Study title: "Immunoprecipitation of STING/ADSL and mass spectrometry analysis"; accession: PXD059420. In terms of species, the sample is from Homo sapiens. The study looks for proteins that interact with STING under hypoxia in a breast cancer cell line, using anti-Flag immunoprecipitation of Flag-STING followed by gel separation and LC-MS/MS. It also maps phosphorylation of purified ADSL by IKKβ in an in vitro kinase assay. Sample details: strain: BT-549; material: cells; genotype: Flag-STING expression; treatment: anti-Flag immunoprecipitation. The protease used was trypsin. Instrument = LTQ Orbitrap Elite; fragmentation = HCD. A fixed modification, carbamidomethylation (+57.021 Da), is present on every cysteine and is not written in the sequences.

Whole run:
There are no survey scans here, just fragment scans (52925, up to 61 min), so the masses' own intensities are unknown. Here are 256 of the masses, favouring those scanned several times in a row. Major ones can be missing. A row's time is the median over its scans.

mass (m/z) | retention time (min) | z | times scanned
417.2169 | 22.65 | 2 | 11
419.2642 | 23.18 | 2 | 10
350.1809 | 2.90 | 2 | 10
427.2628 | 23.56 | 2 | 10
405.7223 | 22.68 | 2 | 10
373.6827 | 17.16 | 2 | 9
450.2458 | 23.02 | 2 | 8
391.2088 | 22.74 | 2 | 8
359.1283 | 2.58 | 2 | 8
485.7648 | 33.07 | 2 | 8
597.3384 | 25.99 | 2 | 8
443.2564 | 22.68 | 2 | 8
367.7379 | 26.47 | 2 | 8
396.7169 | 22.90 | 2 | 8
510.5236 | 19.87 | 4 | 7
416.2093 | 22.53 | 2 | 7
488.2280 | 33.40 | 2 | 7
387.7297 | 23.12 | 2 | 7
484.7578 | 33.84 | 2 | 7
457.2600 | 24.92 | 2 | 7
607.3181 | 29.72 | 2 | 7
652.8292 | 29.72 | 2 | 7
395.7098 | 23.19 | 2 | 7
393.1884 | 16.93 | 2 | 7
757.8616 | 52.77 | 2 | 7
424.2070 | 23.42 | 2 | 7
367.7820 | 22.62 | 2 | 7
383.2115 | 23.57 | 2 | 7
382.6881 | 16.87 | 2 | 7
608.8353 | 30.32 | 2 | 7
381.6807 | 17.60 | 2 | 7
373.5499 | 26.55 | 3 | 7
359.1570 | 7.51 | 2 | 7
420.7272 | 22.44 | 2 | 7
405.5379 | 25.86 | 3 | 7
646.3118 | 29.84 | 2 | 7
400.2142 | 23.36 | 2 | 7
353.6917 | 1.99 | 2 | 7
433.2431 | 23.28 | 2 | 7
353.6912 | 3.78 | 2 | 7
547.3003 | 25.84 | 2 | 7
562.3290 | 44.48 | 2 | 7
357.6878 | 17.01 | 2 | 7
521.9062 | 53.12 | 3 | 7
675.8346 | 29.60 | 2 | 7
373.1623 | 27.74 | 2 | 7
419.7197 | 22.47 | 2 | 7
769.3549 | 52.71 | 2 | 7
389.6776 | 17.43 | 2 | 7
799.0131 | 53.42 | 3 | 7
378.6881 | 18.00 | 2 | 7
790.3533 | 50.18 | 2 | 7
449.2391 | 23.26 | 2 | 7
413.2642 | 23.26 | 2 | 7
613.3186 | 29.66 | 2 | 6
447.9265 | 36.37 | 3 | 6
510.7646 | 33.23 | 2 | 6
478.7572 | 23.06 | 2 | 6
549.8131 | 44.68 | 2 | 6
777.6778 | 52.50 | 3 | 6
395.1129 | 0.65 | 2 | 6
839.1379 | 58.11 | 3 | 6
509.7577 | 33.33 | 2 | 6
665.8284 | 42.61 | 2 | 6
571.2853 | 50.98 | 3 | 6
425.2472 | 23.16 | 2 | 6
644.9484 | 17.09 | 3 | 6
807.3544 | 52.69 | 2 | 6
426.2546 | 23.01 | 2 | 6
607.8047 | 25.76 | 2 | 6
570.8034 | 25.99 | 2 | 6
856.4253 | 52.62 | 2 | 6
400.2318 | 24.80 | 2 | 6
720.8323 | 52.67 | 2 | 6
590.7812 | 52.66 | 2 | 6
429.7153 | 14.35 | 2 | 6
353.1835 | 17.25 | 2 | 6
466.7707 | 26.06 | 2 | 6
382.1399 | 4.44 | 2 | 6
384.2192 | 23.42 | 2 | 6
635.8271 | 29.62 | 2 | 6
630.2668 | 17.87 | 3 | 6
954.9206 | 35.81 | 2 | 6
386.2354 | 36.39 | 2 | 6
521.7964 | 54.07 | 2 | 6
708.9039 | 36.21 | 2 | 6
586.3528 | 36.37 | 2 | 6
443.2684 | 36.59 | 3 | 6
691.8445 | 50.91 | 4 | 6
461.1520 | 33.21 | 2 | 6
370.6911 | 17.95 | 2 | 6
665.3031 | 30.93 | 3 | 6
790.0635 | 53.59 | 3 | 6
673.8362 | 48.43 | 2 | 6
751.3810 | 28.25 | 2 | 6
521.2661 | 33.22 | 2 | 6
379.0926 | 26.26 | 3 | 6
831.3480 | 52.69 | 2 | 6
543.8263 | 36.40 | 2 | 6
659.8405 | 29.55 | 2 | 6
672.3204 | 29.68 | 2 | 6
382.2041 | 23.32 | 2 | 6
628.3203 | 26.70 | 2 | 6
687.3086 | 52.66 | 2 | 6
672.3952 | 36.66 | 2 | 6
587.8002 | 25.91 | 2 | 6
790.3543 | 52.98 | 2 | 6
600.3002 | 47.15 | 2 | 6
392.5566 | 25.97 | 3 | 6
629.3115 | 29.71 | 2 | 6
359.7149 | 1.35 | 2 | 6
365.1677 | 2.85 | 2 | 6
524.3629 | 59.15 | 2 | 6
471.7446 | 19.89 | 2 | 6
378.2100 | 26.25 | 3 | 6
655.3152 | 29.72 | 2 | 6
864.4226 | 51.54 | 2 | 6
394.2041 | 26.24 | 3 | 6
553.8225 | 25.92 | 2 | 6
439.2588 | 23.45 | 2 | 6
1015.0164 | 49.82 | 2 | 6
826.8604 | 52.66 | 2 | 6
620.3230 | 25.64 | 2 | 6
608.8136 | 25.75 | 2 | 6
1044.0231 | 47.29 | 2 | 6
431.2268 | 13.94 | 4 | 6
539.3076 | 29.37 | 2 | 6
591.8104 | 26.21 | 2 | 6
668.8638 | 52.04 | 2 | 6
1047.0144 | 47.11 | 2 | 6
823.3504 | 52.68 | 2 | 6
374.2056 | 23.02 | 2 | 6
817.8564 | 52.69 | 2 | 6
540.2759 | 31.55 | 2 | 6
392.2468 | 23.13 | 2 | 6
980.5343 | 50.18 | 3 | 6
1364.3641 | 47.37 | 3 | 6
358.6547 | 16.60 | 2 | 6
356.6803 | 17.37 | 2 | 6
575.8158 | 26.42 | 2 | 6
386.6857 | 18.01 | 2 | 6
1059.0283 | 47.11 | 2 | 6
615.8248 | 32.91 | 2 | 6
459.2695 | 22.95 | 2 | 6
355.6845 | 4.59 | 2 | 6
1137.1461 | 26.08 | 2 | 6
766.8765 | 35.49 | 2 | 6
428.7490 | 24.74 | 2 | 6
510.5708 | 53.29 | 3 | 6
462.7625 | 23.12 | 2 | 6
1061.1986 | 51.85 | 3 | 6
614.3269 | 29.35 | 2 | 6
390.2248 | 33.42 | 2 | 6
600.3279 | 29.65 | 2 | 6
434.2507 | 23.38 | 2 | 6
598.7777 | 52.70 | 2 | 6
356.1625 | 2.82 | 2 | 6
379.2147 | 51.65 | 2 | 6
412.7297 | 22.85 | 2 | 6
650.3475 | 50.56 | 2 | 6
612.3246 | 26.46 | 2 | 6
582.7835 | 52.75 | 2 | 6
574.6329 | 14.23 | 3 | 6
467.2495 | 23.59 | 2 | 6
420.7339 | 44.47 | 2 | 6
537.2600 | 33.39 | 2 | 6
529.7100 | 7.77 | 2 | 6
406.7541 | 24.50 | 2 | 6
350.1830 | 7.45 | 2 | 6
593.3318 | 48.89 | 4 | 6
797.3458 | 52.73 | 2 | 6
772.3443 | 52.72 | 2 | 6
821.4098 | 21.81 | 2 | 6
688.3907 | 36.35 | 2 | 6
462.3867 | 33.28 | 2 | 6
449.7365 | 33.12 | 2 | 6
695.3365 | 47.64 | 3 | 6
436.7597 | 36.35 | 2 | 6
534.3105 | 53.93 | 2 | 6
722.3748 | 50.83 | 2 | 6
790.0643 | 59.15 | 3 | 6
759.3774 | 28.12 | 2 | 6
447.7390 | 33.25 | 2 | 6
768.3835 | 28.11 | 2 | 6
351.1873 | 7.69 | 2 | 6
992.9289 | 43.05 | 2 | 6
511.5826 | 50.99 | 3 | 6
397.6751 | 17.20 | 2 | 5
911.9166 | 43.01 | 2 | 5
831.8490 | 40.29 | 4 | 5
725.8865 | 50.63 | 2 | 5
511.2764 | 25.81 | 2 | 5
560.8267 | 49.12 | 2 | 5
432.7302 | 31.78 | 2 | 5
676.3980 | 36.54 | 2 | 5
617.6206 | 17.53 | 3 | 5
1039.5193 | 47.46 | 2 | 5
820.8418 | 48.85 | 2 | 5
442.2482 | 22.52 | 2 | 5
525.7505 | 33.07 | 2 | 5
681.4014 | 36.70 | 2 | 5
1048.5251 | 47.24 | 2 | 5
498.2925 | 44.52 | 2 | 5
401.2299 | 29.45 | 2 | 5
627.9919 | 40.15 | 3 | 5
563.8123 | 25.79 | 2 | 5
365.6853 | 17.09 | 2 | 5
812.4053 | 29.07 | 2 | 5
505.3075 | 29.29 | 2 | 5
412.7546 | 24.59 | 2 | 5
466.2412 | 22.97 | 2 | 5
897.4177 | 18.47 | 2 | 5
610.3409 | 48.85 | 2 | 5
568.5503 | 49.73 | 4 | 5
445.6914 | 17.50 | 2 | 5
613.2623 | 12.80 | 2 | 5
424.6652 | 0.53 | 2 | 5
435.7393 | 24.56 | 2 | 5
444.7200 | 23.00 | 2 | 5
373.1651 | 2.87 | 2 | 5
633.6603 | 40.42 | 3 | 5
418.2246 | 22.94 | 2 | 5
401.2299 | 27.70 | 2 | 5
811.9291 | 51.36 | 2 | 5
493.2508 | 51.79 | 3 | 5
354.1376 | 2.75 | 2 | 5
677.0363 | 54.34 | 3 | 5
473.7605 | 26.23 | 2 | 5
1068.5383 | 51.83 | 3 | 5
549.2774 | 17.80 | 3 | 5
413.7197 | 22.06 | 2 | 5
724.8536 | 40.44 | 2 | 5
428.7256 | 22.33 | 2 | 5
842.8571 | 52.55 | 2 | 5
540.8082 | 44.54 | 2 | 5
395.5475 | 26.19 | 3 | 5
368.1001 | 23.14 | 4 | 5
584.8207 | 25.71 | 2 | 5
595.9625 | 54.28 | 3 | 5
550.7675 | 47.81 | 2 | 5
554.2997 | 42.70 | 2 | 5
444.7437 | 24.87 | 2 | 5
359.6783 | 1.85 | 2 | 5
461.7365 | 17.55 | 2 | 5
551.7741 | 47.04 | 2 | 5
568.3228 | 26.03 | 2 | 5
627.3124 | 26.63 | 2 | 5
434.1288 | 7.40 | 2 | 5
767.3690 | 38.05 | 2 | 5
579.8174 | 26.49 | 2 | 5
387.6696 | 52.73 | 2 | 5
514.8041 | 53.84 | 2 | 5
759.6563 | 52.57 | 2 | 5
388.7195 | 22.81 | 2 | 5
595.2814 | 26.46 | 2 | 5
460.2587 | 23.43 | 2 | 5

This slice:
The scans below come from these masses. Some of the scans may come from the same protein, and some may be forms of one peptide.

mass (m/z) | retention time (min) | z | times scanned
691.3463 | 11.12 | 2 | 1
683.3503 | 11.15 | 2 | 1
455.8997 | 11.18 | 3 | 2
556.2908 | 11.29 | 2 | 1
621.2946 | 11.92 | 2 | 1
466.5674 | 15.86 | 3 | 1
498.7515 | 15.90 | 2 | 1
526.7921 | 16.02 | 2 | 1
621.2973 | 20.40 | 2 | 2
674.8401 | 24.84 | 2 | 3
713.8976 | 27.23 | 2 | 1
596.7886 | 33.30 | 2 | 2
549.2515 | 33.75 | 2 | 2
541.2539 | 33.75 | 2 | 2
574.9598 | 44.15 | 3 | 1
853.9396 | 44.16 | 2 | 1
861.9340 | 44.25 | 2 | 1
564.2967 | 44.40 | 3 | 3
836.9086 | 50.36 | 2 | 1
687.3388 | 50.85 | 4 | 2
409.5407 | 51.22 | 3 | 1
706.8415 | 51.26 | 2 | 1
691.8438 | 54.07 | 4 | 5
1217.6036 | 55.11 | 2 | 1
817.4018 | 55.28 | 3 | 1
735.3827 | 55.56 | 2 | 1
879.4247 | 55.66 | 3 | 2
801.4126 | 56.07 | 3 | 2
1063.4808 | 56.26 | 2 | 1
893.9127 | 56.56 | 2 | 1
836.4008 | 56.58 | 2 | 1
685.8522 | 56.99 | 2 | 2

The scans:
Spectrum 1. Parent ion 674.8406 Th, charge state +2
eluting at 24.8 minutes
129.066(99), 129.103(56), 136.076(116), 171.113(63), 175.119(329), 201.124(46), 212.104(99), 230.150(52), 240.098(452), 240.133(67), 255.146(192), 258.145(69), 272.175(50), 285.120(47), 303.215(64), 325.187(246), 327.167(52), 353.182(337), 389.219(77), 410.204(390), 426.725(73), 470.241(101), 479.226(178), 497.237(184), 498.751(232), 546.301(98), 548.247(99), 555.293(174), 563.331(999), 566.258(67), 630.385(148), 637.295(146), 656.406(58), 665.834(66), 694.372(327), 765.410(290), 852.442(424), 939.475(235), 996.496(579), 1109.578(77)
Leading candidate: [-17.0265]-QQIGSSAMPYKR (99%)
Ions assigned: imm(Y) at 136.076 | IG internal at 171.113 | y1 at 175.119 | a2 at 212.104 | b2 at 240.098 | IGS-H2O internal at 240.133 | IGS internal at 258.145 | y2 at 303.215 | a3 at 325.187 | b3 at 353.182 | PYK internal at 389.219 | b4 at 410.204 | y7(2+) at 426.725 | y8(2+) at 470.241 | b5-H2O at 479.226 | b5 at 497.237 | y9(2+) at 498.751 | y4-NH3 at 546.301 | y10(2+) at 555.293 | y4 at 563.331 | b6-H2O at 566.258 | b7-H2O at 637.295 | parent-H2O(2+) at 665.834 | y5 at 694.372 | y6 at 765.410 | y7 at 852.442 | y8 at 939.475 | y9 at 996.496 | y10 at 1109.578

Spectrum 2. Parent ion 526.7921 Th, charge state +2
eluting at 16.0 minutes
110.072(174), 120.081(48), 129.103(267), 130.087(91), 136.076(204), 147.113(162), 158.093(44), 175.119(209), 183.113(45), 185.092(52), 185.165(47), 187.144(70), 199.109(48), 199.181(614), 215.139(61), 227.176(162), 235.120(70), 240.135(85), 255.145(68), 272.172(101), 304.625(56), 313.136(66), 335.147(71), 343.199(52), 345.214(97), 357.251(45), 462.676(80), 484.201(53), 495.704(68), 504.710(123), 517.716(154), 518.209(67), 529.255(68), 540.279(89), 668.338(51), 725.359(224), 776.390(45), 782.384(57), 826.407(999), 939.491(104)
Leading candidate: IITGQTYTR (99%)
Ions assigned: imm(Y) at 136.076 | y1-NH3 at 158.093 | y1 at 175.119 | IT-CO internal at 187.144 | a2 at 199.181 | IT internal at 215.139 | b2 at 227.176 | y4 at 540.279 | y5 at 668.338 | y6 at 725.359 | y7 at 826.407 | y8 at 939.491

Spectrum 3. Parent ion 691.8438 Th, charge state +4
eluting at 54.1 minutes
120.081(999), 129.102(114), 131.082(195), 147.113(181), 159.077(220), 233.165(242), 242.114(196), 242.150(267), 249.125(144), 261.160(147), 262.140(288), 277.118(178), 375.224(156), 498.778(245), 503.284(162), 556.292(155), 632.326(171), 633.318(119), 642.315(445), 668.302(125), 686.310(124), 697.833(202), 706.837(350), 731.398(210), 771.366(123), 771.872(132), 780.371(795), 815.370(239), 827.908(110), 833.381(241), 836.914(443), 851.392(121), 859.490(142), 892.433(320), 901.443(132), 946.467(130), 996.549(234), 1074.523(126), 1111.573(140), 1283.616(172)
Leading candidate: GTTGTQASFLQLFEGDDHKVEQLDK (99%)
Ions assigned: imm(F) at 120.081 | y1-H2O at 129.102 | a2 at 131.082 | y1 at 147.113 | b2 at 159.077 | FL-CO internal at 233.165 | b3-H2O at 242.114 | LQ internal at 242.150 | FE-CO internal at 249.125 | FL internal at 261.160 | y2 at 262.140 | FE internal at 277.118 | y3 at 375.224 | y8(2+) at 498.778 | y4 at 503.284 | y9(2+) at 556.292 | y5 at 632.326 | y11(2+) at 642.315 | b8-H2O at 686.310 | y12-H2O(2+) at 697.833 | y12(2+) at 706.837 | y6 at 731.398 | y13-H2O(2+) at 771.366 | y13-H2O(2+)+i at 771.872 | y13(2+) at 780.371 | y14-H2O(2+) at 827.908 | b9-H2O at 833.381 | y14(2+) at 836.914 | b9 at 851.392 | y7 at 859.490 | y15-NH3(2+) at 892.433 | b10-H2O at 946.467 | y8 at 996.549 | y9 at 1111.573 | y11 at 1283.616

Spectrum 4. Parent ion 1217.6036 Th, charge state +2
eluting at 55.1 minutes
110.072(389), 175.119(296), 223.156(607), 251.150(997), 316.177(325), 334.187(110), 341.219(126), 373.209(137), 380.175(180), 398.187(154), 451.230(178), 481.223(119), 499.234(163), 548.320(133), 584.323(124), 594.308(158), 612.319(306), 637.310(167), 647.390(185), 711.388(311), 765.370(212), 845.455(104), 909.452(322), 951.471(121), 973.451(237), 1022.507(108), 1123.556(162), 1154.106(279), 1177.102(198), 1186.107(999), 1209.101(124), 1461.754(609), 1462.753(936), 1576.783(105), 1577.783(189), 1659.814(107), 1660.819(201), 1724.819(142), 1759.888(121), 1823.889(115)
Leading candidate: HLM[+15.9949]TLVM[+15.9949]DPLQTASVQWFER (99%)
Ions assigned: imm(H) at 110.072 | y1 at 175.119 | a2 at 223.156 | b2 at 251.150 | b3-CH4SO at 334.187 | b3-H2O at 380.175 | b3 at 398.187 | y3 at 451.230 | b4-H2O at 481.223 | b4 at 499.234 | b5-CH4SO at 548.320 | a5 at 584.323 | b5-H2O at 594.308 | b5 at 612.319 | y4 at 637.310 | b6-CH4SO at 647.390 | b6 at 711.388 | y5 at 765.370 | b8-CH4SO at 909.452 | y7 at 951.471 | b8 at 973.451 | y8 at 1022.507 | y9 at 1123.556 | y12 at 1461.754 | y12+i at 1462.753 | y13 at 1576.783 | y13+i at 1577.783 | y14-CH4SO at 1659.814 | y14-CH4SO+i at 1660.819

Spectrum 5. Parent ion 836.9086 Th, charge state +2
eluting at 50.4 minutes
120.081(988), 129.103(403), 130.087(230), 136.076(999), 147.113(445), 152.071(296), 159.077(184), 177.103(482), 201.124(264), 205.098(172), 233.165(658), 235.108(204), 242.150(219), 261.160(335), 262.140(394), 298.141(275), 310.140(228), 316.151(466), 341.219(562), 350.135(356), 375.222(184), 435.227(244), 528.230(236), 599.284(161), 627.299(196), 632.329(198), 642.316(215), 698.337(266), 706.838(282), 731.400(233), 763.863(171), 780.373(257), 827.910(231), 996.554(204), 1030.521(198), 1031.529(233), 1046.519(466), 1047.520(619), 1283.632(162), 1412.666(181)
Against scan 3, the neutral mass is about 1091.54 Da lighter. Shared peaks include that scan's y3, y5, y6, y8, y11, y11(2+), y12(2+) and y13(2+).
Leading candidate: LFEGDDHKVEQLDK (90%)
Ions assigned: imm(F) at 120.081 | y1-H2O at 129.103 | y1-NH3 at 130.087 | y1 at 147.113 | a2 at 233.165 | QL internal at 242.150 | b2 at 261.160 | y2 at 262.140 | y3 at 375.222 | y5 at 632.329 | y11(2+) at 642.316 | y12(2+) at 706.838 | y6 at 731.400 | b13(2+) at 763.863 | y13(2+) at 780.373 | parent-H2O(2+) at 827.910 | y8 at 996.554 | y11 at 1283.632 | y12 at 1412.666

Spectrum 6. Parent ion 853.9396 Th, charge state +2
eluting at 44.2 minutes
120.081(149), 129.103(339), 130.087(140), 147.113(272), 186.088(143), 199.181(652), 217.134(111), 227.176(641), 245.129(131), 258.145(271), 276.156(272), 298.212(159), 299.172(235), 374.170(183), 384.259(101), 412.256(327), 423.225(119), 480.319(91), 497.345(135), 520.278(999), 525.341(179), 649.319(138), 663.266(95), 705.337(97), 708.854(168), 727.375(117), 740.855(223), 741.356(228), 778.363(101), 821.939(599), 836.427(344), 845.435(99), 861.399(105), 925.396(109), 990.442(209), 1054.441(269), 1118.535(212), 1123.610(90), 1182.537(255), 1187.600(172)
Leading candidate: LLANLKEM[+15.9949]EEPFEK (99%)
Ions assigned: imm(F) at 120.081 | y1-H2O at 129.103 | y1-NH3 at 130.087 | y1 at 147.113 | AN internal at 186.088 | a2 at 199.181 | PF-CO internal at 217.134 | b2 at 227.176 | PF internal at 245.129 | y2-H2O at 258.145 | y2 at 276.156 | b3 at 298.212 | LAN internal at 299.172 | EPF internal at 374.170 | a4 at 384.259 | b4 at 412.256 | y3 at 423.225 | a5 at 497.345 | y4 at 520.278 | b5 at 525.341 | y5 at 649.319 | y11(2+) at 705.337 | y12-CH4SO(2+) at 708.854 | y12(2+) at 740.855 | y12(2+)+i at 741.356 | y6 at 778.363 | parent-CH4SO(2+) at 821.939 | y7-CH4SO at 861.399 | y7 at 925.396 | y8-CH4SO at 990.442 | y8 at 1054.441 | y9-CH4SO at 1118.535 | y9 at 1182.537 | b10 at 1187.600

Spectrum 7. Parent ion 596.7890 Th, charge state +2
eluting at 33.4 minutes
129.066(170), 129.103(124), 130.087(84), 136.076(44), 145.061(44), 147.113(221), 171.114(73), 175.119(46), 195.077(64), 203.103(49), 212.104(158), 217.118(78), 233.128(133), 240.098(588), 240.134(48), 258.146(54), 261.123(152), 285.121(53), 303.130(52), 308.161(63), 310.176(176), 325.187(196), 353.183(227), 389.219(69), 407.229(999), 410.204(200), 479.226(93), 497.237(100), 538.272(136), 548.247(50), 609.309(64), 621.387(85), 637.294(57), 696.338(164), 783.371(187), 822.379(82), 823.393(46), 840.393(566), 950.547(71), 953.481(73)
Relative to scan 1, the neutral mass is about 156.10 Da lighter. Recurring here: that scan's b2, b3, b4 and b5. Moved by the same mass: scan 1's y2 to 147.113 (y1 here), y4 to 407.229 (y3 here), y5 to 538.272 (y4 here), y6 to 609.309 (y5 here), y7 to 696.338 (y6 here).
Leading candidate: [-17.0265]-QQIGSSAMPYK (99%)
Ions assigned: y1-H2O at 129.103 | y1-NH3 at 130.087 | imm(Y) at 136.076 | GS internal at 145.061 | y1 at 147.113 | IG internal at 171.114 | a2 at 212.104 | PY-CO internal at 233.128 | b2 at 240.098 | IGS-H2O internal at 240.134 | IGS internal at 258.146 | PY internal at 261.123 | GSSA internal at 303.130 | y2 at 310.176 | a3 at 325.187 | b3 at 353.183 | y3-H2O at 389.219 | y3 at 407.229 | b4 at 410.204 | b5-H2O at 479.226 | b5 at 497.237 | y4 at 538.272 | y5 at 609.309 | b7-H2O at 637.294 | y6 at 696.338 | y7 at 783.371 | y8-H2O at 822.379 | y8 at 840.393 | y9 at 953.481

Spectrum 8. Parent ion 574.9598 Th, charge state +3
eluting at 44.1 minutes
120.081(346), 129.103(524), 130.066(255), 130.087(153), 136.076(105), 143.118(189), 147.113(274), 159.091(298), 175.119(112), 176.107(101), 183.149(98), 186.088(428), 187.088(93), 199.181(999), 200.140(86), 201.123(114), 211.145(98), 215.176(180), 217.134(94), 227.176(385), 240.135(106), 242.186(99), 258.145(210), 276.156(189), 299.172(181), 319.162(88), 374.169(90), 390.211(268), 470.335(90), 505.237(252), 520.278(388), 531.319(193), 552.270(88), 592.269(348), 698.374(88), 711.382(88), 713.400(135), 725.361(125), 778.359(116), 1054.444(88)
Leading candidate: LLANLKEM[+31.9898]EEPFEK (40%)
Ions assigned: imm(F) at 120.081 | y1-H2O at 129.103 | y1-NH3 at 130.087 | y1 at 147.113 | AN internal at 186.088 | a2 at 199.181 | b2 at 227.176 | LK internal at 242.186 | y2-H2O at 258.145 | y2 at 276.156 | LAN internal at 299.172 | EPF internal at 374.169 | y4 at 520.278 | y6 at 778.359

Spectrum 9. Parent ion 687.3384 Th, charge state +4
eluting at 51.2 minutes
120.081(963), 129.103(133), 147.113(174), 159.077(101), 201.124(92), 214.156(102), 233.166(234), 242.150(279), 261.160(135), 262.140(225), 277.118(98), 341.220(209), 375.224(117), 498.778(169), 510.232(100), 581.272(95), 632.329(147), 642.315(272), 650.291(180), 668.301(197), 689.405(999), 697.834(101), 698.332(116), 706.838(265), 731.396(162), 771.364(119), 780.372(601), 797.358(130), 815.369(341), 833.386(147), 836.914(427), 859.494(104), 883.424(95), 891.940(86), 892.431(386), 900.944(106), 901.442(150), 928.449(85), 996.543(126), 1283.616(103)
Leading candidate: GTTGT[-18.0106]QASFLQLFEGDDHKVEQLDK (40%); GTT[-18.0106]GTQASFLQLFEGDDHKVEQLDK (40%); GT[-18.0106]TGTQASFLQLFEGDDHKVEQLDK (5%)
Localization is not certain.
Ions assigned (best match): imm(F) at 120.081 | y1-H2O at 129.103 | y1 at 147.113 | b2 at 159.077 | LQ-CO internal at 214.156 | FL-CO internal at 233.166 | LQ internal at 242.150 | FL internal at 261.160 | y2 at 262.140 | FE internal at 277.118 | y3 at 375.224 | y8(2+) at 498.778 | b6-H2O at 510.232 | b7-H2O at 581.272 | y5 at 632.329 | y11(2+) at 642.315 | b8-H2O at 668.301 | y12-H2O(2+) at 697.834 | y12-H2O(2+)+i at 698.332 | y12(2+) at 706.838 | y6 at 731.396 | y13-H2O(2+) at 771.364 | y13(2+) at 780.372 | b9-H2O at 815.369 | b9 at 833.386 | y14(2+) at 836.914 | y7 at 859.494 | y15-H2O(2+) at 891.940 | y15-NH3(2+) at 892.431 | y15(2+) at 900.944 | y15(2+)+i at 901.442 | b10-H2O at 928.449 | y8 at 996.543 | y11 at 1283.616

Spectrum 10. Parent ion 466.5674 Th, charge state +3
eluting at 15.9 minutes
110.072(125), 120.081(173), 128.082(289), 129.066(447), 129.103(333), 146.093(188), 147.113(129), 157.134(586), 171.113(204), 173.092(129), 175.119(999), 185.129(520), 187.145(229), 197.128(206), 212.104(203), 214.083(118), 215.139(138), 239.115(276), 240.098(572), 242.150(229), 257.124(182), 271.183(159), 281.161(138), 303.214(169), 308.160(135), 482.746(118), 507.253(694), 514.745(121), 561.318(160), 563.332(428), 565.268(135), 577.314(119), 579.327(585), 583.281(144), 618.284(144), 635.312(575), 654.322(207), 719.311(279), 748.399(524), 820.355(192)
Leading candidate: QQIGSSAM[+15.9949]P[+15.9949]YKR (70%)
Ions assigned: y1 at 175.119 | b2-H2O at 239.115 | b2-NH3 at 240.098 | b2 at 257.124 | y2 at 303.214 | y9-CH4SO(2+) at 482.746 | y9(2+) at 514.745 | y4-H2O at 561.318 | y4 at 579.327 | b6-H2O at 583.281 | y11(2+) at 635.312 | b7-H2O at 654.322

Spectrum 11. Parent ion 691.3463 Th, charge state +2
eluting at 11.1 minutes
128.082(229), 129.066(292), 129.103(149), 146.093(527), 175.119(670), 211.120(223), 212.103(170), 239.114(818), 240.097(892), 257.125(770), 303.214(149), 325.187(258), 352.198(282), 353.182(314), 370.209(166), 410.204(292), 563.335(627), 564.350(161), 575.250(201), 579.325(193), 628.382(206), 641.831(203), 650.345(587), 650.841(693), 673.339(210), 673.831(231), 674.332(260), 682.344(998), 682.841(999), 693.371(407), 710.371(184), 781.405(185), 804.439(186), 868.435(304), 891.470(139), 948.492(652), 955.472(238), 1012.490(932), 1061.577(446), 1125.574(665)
Compared with scan 1, the neutral mass is about 33.01 Da heavier. The peaks in common include that scan's y1, y2 and y4.
Leading candidate: QQIGSSAM[+15.9949]PYKR (99%)
Ions assigned: y1 at 175.119 | b2-H2O at 239.114 | b2-NH3 at 240.097 | b2 at 257.125 | y2 at 303.214 | b3-H2O at 352.198 | b3-NH3 at 353.182 | b3 at 370.209 | b4-NH3 at 410.204 | y4 at 563.335 | parent-H2O(2+) at 682.344 | parent-NH3(2+) at 682.841 | y5 at 710.371 | y6 at 781.405 | y7-CH4SO at 804.439 | y7 at 868.435 | y8-CH4SO at 891.470 | y9-CH4SO at 948.492 | y8 at 955.472 | y9 at 1012.490 | y10-CH4SO at 1061.577 | y10 at 1125.574

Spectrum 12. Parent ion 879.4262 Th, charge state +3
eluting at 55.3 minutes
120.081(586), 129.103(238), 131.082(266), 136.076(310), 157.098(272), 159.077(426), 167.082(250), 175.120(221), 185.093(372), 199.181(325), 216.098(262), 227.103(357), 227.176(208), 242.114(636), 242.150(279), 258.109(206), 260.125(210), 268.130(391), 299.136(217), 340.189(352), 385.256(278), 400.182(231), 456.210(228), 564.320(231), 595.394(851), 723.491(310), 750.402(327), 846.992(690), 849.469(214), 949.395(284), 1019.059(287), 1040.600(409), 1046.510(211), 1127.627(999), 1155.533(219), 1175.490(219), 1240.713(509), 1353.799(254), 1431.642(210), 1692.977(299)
Leading candidate: GTTGTQASFLQLFEGDDHKVEQLD (60%)
Ions assigned: imm(F) at 120.081 | a2 at 131.082 | b2 at 159.077 | b3-H2O at 242.114 | b3 at 260.125 | b4-H2O at 299.136 | b5-H2O at 400.182 | y10 at 1155.533 | y12 at 1431.642

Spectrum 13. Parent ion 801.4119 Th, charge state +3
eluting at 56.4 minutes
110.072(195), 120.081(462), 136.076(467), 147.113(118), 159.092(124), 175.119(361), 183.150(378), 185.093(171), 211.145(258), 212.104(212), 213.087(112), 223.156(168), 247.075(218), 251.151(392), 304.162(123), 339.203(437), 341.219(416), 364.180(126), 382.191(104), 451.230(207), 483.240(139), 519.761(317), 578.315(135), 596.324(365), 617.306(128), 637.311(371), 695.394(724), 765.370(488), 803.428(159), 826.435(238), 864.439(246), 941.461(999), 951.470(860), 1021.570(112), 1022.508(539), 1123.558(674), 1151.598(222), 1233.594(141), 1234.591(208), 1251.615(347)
Relative to scan 4, this peptide measures about 31.98 Da lighter. The peaks in common include that scan's b2, y1, y3, y4, y5, y7, y8 and y9. Shifted by that mass: that scan's b8 to 941.461.
Leading candidate: HLMTLVMDPLQTASVQWFER (99%)
Ions assigned: imm(H) at 110.072 | imm(F) at 120.081 | imm(W) at 159.092 | y1 at 175.119 | PL-CO internal at 183.150 | DP-CO internal at 185.093 | PL internal at 211.145 | DP internal at 213.087 | a2 at 223.156 | MD internal at 247.075 | b2 at 251.151 | y2 at 304.162 | PLQ internal at 339.203 | b3-H2O at 364.180 | b3 at 382.191 | y3 at 451.230 | b4 at 483.240 | b9(2+) at 519.761 | b5-H2O at 578.315 | b5 at 596.324 | y10-H2O(2+) at 617.306 | y4 at 637.311 | b6 at 695.394 | y5 at 765.370 | b7 at 826.435 | y6 at 864.439 | b8 at 941.461 | y7 at 951.470 | y8 at 1022.508 | y9 at 1123.558 | b10 at 1151.598 | y10-H2O at 1233.594 | y10-NH3 at 1234.591 | y10 at 1251.615

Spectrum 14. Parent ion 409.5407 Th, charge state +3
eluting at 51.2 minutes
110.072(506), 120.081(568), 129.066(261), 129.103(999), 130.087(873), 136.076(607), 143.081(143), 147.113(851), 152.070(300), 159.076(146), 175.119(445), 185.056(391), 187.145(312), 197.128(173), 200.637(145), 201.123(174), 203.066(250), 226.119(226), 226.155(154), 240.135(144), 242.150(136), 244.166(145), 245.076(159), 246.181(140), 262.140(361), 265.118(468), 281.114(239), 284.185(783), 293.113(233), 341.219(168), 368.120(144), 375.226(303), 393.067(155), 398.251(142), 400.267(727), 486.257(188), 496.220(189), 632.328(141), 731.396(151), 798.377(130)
Against scan 5, the neutral mass is about 446.20 Da lighter. Shared peaks include scan 5's y1, y2, y3, y5 and y6.
Leading candidate: DDHKVEQLDK (99%)
Ions assigned: imm(H) at 110.072 | y1-H2O at 129.103 | y1-NH3 at 130.087 | y1 at 147.113 | a2 at 203.066 | y2 at 262.140 | b3 at 368.120 | y3 at 375.226 | y4-NH3 at 486.257 | b4 at 496.220 | y5 at 632.328 | y6 at 731.396

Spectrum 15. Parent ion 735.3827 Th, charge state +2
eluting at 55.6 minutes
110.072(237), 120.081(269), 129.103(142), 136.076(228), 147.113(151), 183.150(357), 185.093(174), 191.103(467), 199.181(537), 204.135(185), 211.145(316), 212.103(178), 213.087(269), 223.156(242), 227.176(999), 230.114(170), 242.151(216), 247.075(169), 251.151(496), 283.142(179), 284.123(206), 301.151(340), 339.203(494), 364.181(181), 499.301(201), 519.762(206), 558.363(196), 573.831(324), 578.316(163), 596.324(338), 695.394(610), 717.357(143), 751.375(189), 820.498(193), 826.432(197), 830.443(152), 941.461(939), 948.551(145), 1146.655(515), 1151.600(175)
Compared with scan 13, the neutral mass is about 932.46 Da lighter. Shared peaks include scan 13's b2, b5, b6, b7, b8, b9(2+) and b10.
Leading candidate: HLMTLVMDPLQTA (99%)
Ions assigned: imm(H) at 110.072 | y2 at 191.103 | a2 at 223.156 | b2 at 251.151 | y3-H2O at 301.151 | PLQ internal at 339.203 | b3-H2O at 364.181 | b9(2+) at 519.762 | b5-H2O at 578.316 | b5 at 596.324 | b6 at 695.394 | b7 at 826.432 | b8 at 941.461 | b10 at 1151.600

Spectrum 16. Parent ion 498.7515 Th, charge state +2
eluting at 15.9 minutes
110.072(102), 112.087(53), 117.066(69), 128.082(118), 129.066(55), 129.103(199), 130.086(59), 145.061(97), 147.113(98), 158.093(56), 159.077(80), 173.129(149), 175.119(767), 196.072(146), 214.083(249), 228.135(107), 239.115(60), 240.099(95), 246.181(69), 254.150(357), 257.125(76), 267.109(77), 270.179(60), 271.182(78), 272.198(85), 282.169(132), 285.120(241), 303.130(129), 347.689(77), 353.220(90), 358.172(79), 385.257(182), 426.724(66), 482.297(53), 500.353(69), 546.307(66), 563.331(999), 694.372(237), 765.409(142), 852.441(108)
Against scan 1, the neutral mass is about 352.18 Da lighter. The peaks in common include that scan's y1, y4, y5, y6, y7 and y7(2+). Moved by the same mass: scan 1's b5 to 145.061 (b2 here).
Leading candidate: GSSAMPYKR (99%)
Ions assigned: imm(R-NH3) at 112.087 | a2 at 117.066 | b2 at 145.061 | y1-NH3 at 158.093 | SA internal at 159.077 | y1 at 175.119 | b3-H2O at 214.083 | y4(2+) at 282.169 | b4-H2O at 285.120 | b4 at 303.130 | y5(2+) at 347.689 | y7(2+) at 426.724 | y4-NH3 at 546.307 | y4 at 563.331 | y5 at 694.372 | y6 at 765.409 | y7 at 852.441

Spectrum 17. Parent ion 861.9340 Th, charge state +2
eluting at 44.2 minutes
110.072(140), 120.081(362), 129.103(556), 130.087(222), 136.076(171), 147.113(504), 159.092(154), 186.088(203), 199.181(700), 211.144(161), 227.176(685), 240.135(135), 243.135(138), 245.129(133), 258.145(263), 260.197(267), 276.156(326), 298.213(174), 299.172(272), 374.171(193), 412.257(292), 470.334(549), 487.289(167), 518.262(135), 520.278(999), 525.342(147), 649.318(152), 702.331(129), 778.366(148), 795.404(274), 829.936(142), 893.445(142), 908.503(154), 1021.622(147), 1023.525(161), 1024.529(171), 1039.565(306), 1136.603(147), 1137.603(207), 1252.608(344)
Against scan 6, the neutral mass is about 15.99 Da heavier. Recurring here: scan 6's b3, b4, b5, y1, y2, y4, y5 and y6.
Leading candidate: LLANLKEM[+31.9898]EEPFEK (90%)
Ions assigned: imm(F) at 120.081 | y1-H2O at 129.103 | y1-NH3 at 130.087 | y1 at 147.113 | AN internal at 186.088 | a2 at 199.181 | b2 at 227.176 | PF internal at 245.129 | y2-H2O at 258.145 | y2 at 276.156 | b3 at 298.213 | LAN internal at 299.172 | EPF internal at 374.171 | b4 at 412.257 | y4 at 520.278 | b5 at 525.342 | y5 at 649.318 | y6 at 778.366

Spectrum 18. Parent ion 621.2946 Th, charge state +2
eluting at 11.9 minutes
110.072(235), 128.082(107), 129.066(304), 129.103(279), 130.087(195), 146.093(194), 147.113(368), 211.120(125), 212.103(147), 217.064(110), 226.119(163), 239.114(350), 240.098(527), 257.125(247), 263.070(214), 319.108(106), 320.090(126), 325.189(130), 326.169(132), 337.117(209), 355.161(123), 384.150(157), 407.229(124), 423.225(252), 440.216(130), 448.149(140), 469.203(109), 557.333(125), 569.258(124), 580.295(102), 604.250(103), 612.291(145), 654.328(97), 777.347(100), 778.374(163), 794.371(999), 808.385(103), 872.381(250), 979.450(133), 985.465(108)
Leading candidate: QQIGSSAM[+15.9949]P[+15.9949]YK (35%)
Ions assigned: y1-H2O at 129.103 | y1-NH3 at 130.087 | y1 at 147.113 | b2-H2O at 239.114 | b2-NH3 at 240.098 | b2 at 257.125 | y3 at 423.225 | parent-H2O(2+) at 612.291 | b7-H2O at 654.328 | y8-CH4SO at 808.385 | y8 at 872.381 | y9 at 985.465

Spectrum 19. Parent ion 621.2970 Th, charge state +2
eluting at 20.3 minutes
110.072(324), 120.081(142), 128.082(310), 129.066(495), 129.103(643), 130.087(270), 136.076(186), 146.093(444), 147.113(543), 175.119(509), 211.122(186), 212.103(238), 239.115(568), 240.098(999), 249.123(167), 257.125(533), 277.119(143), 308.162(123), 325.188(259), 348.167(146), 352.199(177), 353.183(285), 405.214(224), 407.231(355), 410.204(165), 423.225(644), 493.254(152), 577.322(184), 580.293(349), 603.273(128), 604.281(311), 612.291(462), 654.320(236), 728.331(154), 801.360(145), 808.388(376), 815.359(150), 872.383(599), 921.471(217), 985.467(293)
Compared with scan 11, this peptide measures about 140.10 Da lighter. Recurring here: scan 11's b2. Moved by the same mass: that scan's y7 to 728.331 (y6 here), y8 to 815.359 (y7 here), y9 to 872.383 (y8 here), y10 to 985.467 (y9 here).
Leading candidate: QQIGSSAM[+15.9949]P[+15.9949]YK (70%)
Ions assigned: y1-H2O at 129.103 | y1-NH3 at 130.087 | imm(Y) at 136.076 | y1 at 147.113 | b2-H2O at 239.115 | b2-NH3 at 240.098 | P[+15.9949]Y-CO internal at 249.123 | b2 at 257.125 | P[+15.9949]Y internal at 277.119 | b3-H2O at 352.199 | b3-NH3 at 353.183 | y3-H2O at 405.214 | b4-NH3 at 410.204 | y3 at 423.225 | parent-H2O(2+) at 612.291 | b7-H2O at 654.320 | y6 at 728.331 | b8-H2O at 801.360 | y8-CH4SO at 808.388 | y7 at 815.359 | y8 at 872.383 | y9-CH4SO at 921.471 | y9 at 985.467

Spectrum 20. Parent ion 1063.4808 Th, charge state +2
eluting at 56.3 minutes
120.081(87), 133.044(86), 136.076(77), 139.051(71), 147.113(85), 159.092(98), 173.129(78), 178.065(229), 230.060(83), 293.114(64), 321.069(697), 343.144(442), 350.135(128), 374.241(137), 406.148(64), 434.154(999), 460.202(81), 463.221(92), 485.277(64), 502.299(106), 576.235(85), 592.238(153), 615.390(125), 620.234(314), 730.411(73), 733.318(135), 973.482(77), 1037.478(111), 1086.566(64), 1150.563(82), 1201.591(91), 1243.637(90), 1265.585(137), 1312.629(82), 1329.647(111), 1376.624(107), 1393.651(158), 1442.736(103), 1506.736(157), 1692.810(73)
Leading candidate: CCLWIQDLCM[+15.9949]DLQNLK (99%)
Ions assigned: a1 at 133.044 | y1 at 147.113 | imm(W) at 159.092 | b2 at 321.069 | y3 at 374.241 | b3 at 434.154 | CLW internal at 460.202 | y4-NH3 at 485.277 | y4 at 502.299 | a4 at 592.238 | y5 at 615.390 | b4 at 620.234 | y6 at 730.411 | b5 at 733.318 | y8-CH4SO at 973.482 | y8 at 1037.478 | y9-CH4SO at 1086.566 | y9 at 1150.563 | y10-CH4SO at 1201.591 | y10 at 1265.585 | y11-CH4SO at 1329.647 | y11-NH3 at 1376.624 | y11 at 1393.651 | y12-CH4SO at 1442.736 | y12 at 1506.736 | y13 at 1692.810

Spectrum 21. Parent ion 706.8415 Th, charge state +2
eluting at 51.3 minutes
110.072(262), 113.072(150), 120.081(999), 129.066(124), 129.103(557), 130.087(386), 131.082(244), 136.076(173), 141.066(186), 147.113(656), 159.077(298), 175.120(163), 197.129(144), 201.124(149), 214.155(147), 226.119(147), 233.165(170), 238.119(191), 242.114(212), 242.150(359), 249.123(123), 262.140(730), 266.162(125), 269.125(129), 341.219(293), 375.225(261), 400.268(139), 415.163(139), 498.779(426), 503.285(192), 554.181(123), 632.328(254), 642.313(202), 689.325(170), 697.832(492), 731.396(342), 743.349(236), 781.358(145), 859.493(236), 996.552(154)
Relative to scan 14, the neutral mass is about 186.07 Da heavier. The peaks in common include scan 14's y1, y2, y3, y5 and y6. Moved by the same mass: scan 14's b3 to 554.181 (b5 here).
Leading candidate: EGDDHKVEQLDK (99%)
Ions assigned: imm(H) at 110.072 | y1-H2O at 129.103 | y1-NH3 at 130.087 | y1 at 147.113 | a2 at 159.077 | QL-CO internal at 214.155 | QL internal at 242.150 | y2 at 262.140 | HK internal at 266.162 | y3 at 375.225 | y8(2+) at 498.779 | y4 at 503.285 | b5 at 554.181 | y5 at 632.328 | y11(2+) at 642.313 | parent-H2O(2+) at 697.832 | y6 at 731.396 | b7 at 781.358 | y7 at 859.493 | y8 at 996.552

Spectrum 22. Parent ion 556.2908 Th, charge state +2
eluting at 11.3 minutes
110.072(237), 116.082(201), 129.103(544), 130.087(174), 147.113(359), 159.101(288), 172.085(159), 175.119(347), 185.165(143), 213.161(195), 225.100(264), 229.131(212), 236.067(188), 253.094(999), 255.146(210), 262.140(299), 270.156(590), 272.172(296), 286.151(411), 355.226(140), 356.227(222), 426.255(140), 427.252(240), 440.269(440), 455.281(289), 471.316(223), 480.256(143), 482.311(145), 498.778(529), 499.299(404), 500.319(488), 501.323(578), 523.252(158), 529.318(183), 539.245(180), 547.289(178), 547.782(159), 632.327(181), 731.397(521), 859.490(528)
Compared with scan 14, this peptide measures about 115.03 Da lighter. Shared peaks include scan 14's y1, y2, y5 and y6. Shifted by that mass: that scan's b3 to 253.094 (b2 here).
Leading candidate: DHKVEQLDK (99%)
Ions assigned: imm(H) at 110.072 | y1-H2O at 129.103 | y1-NH3 at 130.087 | y1 at 147.113 | a2 at 225.100 | b2 at 253.094 | y2 at 262.140 | b4 at 480.256 | y8(2+) at 498.778 | parent-H2O(2+) at 547.289 | parent-NH3(2+) at 547.782 | y5 at 632.327 | y6 at 731.397 | y7 at 859.490

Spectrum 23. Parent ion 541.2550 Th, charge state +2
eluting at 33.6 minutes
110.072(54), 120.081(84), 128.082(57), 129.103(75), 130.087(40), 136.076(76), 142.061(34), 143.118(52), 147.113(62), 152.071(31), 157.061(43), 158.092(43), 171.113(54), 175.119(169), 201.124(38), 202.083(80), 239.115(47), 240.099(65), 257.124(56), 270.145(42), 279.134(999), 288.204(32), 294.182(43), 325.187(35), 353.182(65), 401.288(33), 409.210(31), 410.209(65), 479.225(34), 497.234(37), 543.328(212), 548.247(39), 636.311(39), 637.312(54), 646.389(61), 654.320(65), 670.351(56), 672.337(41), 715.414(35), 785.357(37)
Leading candidate: QQIGSSAMPY (80%)
Ions assigned: imm(Y) at 136.076 | IG-CO internal at 143.118 | IG internal at 171.113 | b2-H2O at 239.115 | b2-NH3 at 240.099 | b2 at 257.124 | y2 at 279.134 | b3-NH3 at 353.182 | b4-NH3 at 410.209 | b5-NH3 at 497.234 | b7-H2O at 654.320 | b7 at 672.337 | b8-H2O at 785.357

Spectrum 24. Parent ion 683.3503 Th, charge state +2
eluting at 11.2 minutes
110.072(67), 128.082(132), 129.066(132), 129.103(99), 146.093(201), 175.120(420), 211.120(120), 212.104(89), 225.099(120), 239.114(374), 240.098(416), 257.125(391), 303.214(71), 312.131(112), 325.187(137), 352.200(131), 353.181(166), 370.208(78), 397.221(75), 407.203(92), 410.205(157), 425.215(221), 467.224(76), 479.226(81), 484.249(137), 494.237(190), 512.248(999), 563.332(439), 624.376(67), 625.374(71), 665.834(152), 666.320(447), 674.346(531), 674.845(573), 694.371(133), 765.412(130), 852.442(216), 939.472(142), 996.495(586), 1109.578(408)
Compared with scan 11, this peptide measures about 15.99 Da lighter. The peaks in common include scan 11's b2, b3, y1, y2 and y4. Moved by the same mass: scan 11's y5 to 694.371, y6 to 765.412, y7 to 852.442, y8 to 939.472, y9 to 996.495.
Leading candidate: QQIGSSAMPYKR (99%)
Ions assigned: y1 at 175.120 | b2-H2O at 239.114 | b2-NH3 at 240.098 | b2 at 257.125 | y2 at 303.214 | b3-H2O at 352.200 | b3-NH3 at 353.181 | b3 at 370.208 | b4-NH3 at 410.205 | y4 at 563.332 | parent-H2O(2+) at 674.346 | parent-NH3(2+) at 674.845 | y5 at 694.371 | y6 at 765.412 | y7 at 852.442 | y8 at 939.472 | y9 at 996.495 | y10 at 1109.578

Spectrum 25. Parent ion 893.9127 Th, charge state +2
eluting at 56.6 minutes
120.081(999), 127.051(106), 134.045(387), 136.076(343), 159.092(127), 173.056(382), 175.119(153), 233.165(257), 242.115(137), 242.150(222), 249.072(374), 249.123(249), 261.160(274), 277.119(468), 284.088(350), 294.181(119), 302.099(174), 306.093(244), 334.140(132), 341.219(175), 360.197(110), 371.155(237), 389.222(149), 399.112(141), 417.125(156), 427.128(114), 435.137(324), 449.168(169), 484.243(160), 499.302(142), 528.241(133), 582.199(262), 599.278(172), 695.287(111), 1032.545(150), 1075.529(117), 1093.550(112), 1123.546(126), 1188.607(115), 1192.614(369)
Leading candidate: GTTGTQASFLQLFEGDD (90%)
Ions assigned: imm(F) at 120.081 | y1 at 134.045 | b3-H2O at 242.115 | y2 at 249.072 | EGD-H2O internal at 284.088 | EGD internal at 302.099 | y3 at 306.093 | FEG internal at 334.140 | y4-H2O at 417.125 | y4 at 435.137 | FEGD internal at 449.168 | b6-H2O at 528.241 | y5 at 582.199 | b7-H2O at 599.278 | y6 at 695.287

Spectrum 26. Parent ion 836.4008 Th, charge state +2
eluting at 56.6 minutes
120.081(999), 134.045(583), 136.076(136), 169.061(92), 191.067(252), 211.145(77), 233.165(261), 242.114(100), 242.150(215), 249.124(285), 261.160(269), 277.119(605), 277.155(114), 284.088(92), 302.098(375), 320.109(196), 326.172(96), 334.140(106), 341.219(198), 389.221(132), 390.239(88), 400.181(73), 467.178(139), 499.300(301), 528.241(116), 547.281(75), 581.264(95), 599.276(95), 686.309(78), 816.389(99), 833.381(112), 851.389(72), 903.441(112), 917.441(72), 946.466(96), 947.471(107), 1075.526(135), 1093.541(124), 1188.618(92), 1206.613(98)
Against scan 25, the neutral mass is about 115.02 Da lighter. Recurring here: scan 25's y1. Shifted by that mass: that scan's y3 to 191.067 (y2 here), y4 to 320.109 (y3 here), y5 to 467.178 (y4 here).
Leading candidate: GTTGTQASFLQLFEGD (90%)
Ions assigned: imm(F) at 120.081 | y1 at 134.045 | y2 at 191.067 | FL-CO internal at 233.165 | b3-H2O at 242.114 | LQ internal at 242.150 | FE-CO internal at 249.124 | FL internal at 261.160 | FE internal at 277.119 | y3-H2O at 302.098 | y3 at 320.109 | FEG internal at 334.140 | FLQ internal at 389.221 | b5-H2O at 400.181 | y4 at 467.178 | b6-H2O at 528.241 | b7-H2O at 599.276 | b8-H2O at 686.309 | b9-H2O at 833.381 | b9 at 851.389 | b10-H2O at 946.466 | b10-H2O+i at 947.471

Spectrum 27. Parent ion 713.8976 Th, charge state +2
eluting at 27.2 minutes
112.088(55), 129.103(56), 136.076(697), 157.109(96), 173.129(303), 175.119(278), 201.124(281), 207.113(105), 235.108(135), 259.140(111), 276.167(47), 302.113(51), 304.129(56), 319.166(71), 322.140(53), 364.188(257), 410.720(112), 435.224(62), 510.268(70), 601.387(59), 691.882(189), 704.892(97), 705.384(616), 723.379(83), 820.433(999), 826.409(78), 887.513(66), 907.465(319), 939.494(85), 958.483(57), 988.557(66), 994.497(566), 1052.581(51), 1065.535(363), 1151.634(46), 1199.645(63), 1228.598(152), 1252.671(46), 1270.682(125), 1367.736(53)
Against scan 2, this peptide measures about 374.21 Da heavier. Shared peaks include scan 2's y1, y7 and y8. Shifted by that mass: that scan's b2 to 601.387 (b5 here).
Leading candidate: RAFIITGQTYTR (99%)
Ions assigned: imm(R-NH3) at 112.088 | imm(Y) at 136.076 | y1-H2O at 157.109 | y1 at 175.119 | y2-NH3 at 259.140 | y2 at 276.167 | b5 at 601.387 | parent-H2O(2+) at 704.892 | parent-NH3(2+) at 705.384 | y7 at 826.409 | b8 at 887.513 | y8 at 939.494 | b9 at 988.557 | y9 at 1052.581 | b10 at 1151.634 | y10 at 1199.645 | b11 at 1252.671 | y11 at 1270.682

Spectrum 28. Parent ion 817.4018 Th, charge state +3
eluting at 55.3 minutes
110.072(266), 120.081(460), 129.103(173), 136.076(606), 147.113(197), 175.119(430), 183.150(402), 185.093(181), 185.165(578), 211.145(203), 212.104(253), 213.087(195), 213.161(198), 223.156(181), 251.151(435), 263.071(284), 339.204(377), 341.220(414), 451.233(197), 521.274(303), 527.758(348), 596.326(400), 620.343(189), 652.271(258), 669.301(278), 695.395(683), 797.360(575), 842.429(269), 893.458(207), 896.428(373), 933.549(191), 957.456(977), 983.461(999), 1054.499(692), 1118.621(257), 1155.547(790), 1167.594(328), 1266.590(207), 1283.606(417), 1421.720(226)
Compared with scan 4, this peptide measures about 15.99 Da heavier. Recurring here: scan 4's b2, y1 and y3.
Leading candidate: HLMTLVM[+15.9949]DPLQTASVQW[+31.9898]FER (90%)
Ions assigned: imm(H) at 110.072 | imm(F) at 120.081 | y1 at 175.119 | PL-CO internal at 183.150 | DP-CO internal at 185.093 | LV-CO internal at 185.165 | PL internal at 211.145 | DP internal at 213.087 | LV internal at 213.161 | a2 at 223.156 | b2 at 251.151 | M[+15.9949]D internal at 263.071 | PLQ internal at 339.204 | y3 at 451.233 | b9(2+) at 527.758 | b5 at 596.326 | y4-NH3 at 652.271 | y4 at 669.301 | b6 at 695.395 | y5 at 797.360 | b7 at 842.429 | b8-CH4SO at 893.458 | y6 at 896.428 | b8 at 957.456 | y7 at 983.461 | y9 at 1155.547 | b10 at 1167.594 | y10-NH3 at 1266.590 | y10 at 1283.606

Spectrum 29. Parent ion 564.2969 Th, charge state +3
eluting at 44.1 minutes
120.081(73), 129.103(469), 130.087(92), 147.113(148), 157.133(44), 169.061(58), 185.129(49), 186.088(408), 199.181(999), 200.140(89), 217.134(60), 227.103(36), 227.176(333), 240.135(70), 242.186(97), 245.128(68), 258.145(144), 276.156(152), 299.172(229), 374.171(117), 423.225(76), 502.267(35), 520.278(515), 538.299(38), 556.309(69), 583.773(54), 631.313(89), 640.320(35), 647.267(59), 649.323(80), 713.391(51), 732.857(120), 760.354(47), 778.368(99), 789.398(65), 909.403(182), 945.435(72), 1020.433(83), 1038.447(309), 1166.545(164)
Compared with scan 6, this peptide measures about 16.00 Da lighter. The peaks in common include scan 6's b2, y1, y2, y3, y4, y5 and y6. Shifted by that mass, divided by the ion's charge: that scan's y7 to 909.403, y8 to 1038.447, y9 to 1166.545, y12(2+) to 732.857.
Leading candidate: LLANLKEMEEPFEK (99%)
Ions assigned: imm(F) at 120.081 | y1-H2O at 129.103 | y1-NH3 at 130.087 | y1 at 147.113 | LA-CO internal at 157.133 | LA internal at 185.129 | AN internal at 186.088 | a2 at 199.181 | PF-CO internal at 217.134 | EP internal at 227.103 | b2 at 227.176 | LK internal at 242.186 | PF internal at 245.128 | y2-H2O at 258.145 | y2 at 276.156 | LAN internal at 299.172 | EPF internal at 374.171 | y3 at 423.225 | y4-H2O at 502.267 | y4 at 520.278 | y9(2+) at 583.773 | y5-H2O at 631.313 | y10(2+) at 640.320 | y5 at 649.323 | y12(2+) at 732.857 | y6-H2O at 760.354 | y6 at 778.368 | y13(2+) at 789.398 | y7 at 909.403 | y8-H2O at 1020.433 | y8 at 1038.447 | y9 at 1166.545

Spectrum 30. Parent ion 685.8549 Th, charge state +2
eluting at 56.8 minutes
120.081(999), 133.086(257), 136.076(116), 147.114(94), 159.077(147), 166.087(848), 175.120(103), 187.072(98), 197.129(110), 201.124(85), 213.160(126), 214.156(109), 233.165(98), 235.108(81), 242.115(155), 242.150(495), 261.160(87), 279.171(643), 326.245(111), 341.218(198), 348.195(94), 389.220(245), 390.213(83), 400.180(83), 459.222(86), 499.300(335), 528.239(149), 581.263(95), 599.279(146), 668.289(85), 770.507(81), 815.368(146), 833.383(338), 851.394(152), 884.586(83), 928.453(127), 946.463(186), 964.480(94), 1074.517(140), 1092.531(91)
Leading candidate: GTTGTQASFLQLF (90%)
Ions assigned: imm(F) at 120.081 | b2 at 159.077 | y1 at 166.087 | LQ-CO internal at 214.156 | SF internal at 235.108 | b3-H2O at 242.115 | LQ internal at 242.150 | y2-H2O at 261.160 | y2 at 279.171 | SFL internal at 348.195 | y3-H2O at 389.220 | b5-H2O at 400.180 | b6-H2O at 528.239 | b7-H2O at 599.279 | b9-H2O at 833.383 | b9 at 851.394 | b10-H2O at 946.463 | b10 at 964.480 | b11-H2O at 1074.517 | b11 at 1092.531

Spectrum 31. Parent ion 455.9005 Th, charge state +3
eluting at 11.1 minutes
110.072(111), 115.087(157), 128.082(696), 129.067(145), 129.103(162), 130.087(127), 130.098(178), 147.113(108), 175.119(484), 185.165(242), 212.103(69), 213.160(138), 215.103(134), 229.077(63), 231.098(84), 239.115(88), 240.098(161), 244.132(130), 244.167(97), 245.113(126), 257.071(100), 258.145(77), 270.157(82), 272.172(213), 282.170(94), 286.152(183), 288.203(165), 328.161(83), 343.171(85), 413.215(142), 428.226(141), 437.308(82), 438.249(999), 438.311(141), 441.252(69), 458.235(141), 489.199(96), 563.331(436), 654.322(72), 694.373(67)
Same neutral mass as scan 24, in a different charge state and at about the same time. The peaks in common include that scan's y1, y4 and y5.
Leading candidate: QQIGSSAMPYKR (90%)
Ions assigned: y1 at 175.119 | b2-H2O at 239.115 | b2-NH3 at 240.098 | IGS internal at 258.145 | y4(2+) at 282.170 | y11(3+) at 413.215 | y4 at 563.331 | b7-H2O at 654.322 | y5 at 694.373

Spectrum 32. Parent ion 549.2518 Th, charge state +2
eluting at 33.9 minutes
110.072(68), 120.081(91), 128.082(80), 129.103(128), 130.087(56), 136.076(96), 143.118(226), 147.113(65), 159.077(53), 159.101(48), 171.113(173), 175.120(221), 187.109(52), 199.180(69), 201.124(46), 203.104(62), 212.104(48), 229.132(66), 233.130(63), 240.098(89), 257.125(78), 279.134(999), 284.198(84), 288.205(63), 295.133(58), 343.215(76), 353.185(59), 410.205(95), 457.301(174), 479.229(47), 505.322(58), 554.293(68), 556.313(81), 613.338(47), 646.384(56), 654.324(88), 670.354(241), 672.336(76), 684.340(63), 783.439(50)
Leading candidate: QQIGSSAM[+15.9949]PY (65%)
Ions assigned: imm(Y) at 136.076 | a2 at 229.132 | b2-NH3 at 240.098 | b2 at 257.125 | y2 at 279.134 | b3-NH3 at 353.185 | b4-NH3 at 410.205 | b7-H2O at 654.324 | b7 at 672.336

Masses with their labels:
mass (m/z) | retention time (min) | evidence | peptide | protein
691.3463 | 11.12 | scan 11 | QQIGSSAM[+15.9949]PYKR | ADSL
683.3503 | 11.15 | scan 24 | QQIGSSAMPYKR | ADSL
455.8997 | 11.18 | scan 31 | QQIGSSAMPYKR | ADSL
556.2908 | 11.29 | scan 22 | DHKVEQLDK | ADSL
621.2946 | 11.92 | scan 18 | QQIGSSAM[+15.9949]P[+15.9949]YK (only a guess) | ADSL, if the peptide is right
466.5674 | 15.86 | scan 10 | QQIGSSAM[+15.9949]P[+15.9949]YKR (uncertain) | ADSL, if the peptide is right
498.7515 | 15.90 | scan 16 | GSSAMPYKR | ADSL
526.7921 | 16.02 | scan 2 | IITGQTYTR | ADSL
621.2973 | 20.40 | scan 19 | QQIGSSAM[+15.9949]P[+15.9949]YK (uncertain) | ADSL, if the peptide is right
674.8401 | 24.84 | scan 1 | [-17.0265]-QQIGSSAMPYKR | ADSL
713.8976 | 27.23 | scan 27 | RAFIITGQTYTR | ADSL
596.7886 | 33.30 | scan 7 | [-17.0265]-QQIGSSAMPYK | ADSL
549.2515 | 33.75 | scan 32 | QQIGSSAM[+15.9949]PY (uncertain) | ADSL, if the peptide is right
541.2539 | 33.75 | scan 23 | QQIGSSAMPY (uncertain) | ADSL, if the peptide is right
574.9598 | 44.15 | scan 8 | LLANLKEM[+31.9898]EEPFEK (only a guess) | ADSL, if the peptide is right
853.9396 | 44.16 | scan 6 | LLANLKEM[+15.9949]EEPFEK | ADSL
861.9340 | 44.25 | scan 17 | LLANLKEM[+31.9898]EEPFEK | ADSL
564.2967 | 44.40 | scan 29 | LLANLKEMEEPFEK | ADSL
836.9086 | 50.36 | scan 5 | LFEGDDHKVEQLDK | ADSL
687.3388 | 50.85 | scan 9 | GTTGT[-18.0106]QASFLQLFEGDDHKVEQLDK (site uncertain) | ADSL
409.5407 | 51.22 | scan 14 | DDHKVEQLDK | ADSL
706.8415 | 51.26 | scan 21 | EGDDHKVEQLDK | ADSL
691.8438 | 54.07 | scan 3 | GTTGTQASFLQLFEGDDHKVEQLDK | ADSL
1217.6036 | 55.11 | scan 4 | HLM[+15.9949]TLVM[+15.9949]DPLQTASVQWFER | ADSL
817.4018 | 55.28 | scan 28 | HLMTLVM[+15.9949]DPLQTASVQW[+31.9898]FER | ADSL
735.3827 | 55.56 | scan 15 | HLMTLVMDPLQTA | ADSL
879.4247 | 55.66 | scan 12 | GTTGTQASFLQLFEGDDHKVEQLD (uncertain) | ADSL, if the peptide is right
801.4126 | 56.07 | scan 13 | HLMTLVMDPLQTASVQWFER | ADSL
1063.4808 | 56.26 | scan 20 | CCLWIQDLCM[+15.9949]DLQNLK | ADSL
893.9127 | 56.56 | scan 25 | GTTGTQASFLQLFEGDD | ADSL
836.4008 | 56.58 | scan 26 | GTTGTQASFLQLFEGD | ADSL
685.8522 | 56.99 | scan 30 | GTTGTQASFLQLF | ADSL

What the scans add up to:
- Scans 1, 2, 3, 4, 5, 6, 7, 9, 11, 13, 14, 15, 16, 17, 20, 21, 22, 24, 25, 26, 27, 28, 29, 30 and 31: 17 peptides of Adenylosuccinate lyase (ADSL, P30566). These scans cover residues 172-187, 200-224, 234-245, 271-296 and 310-329 of its 484 residues. Scans 8, 10, 12, 18, 19, 23 and 32 may belong here too.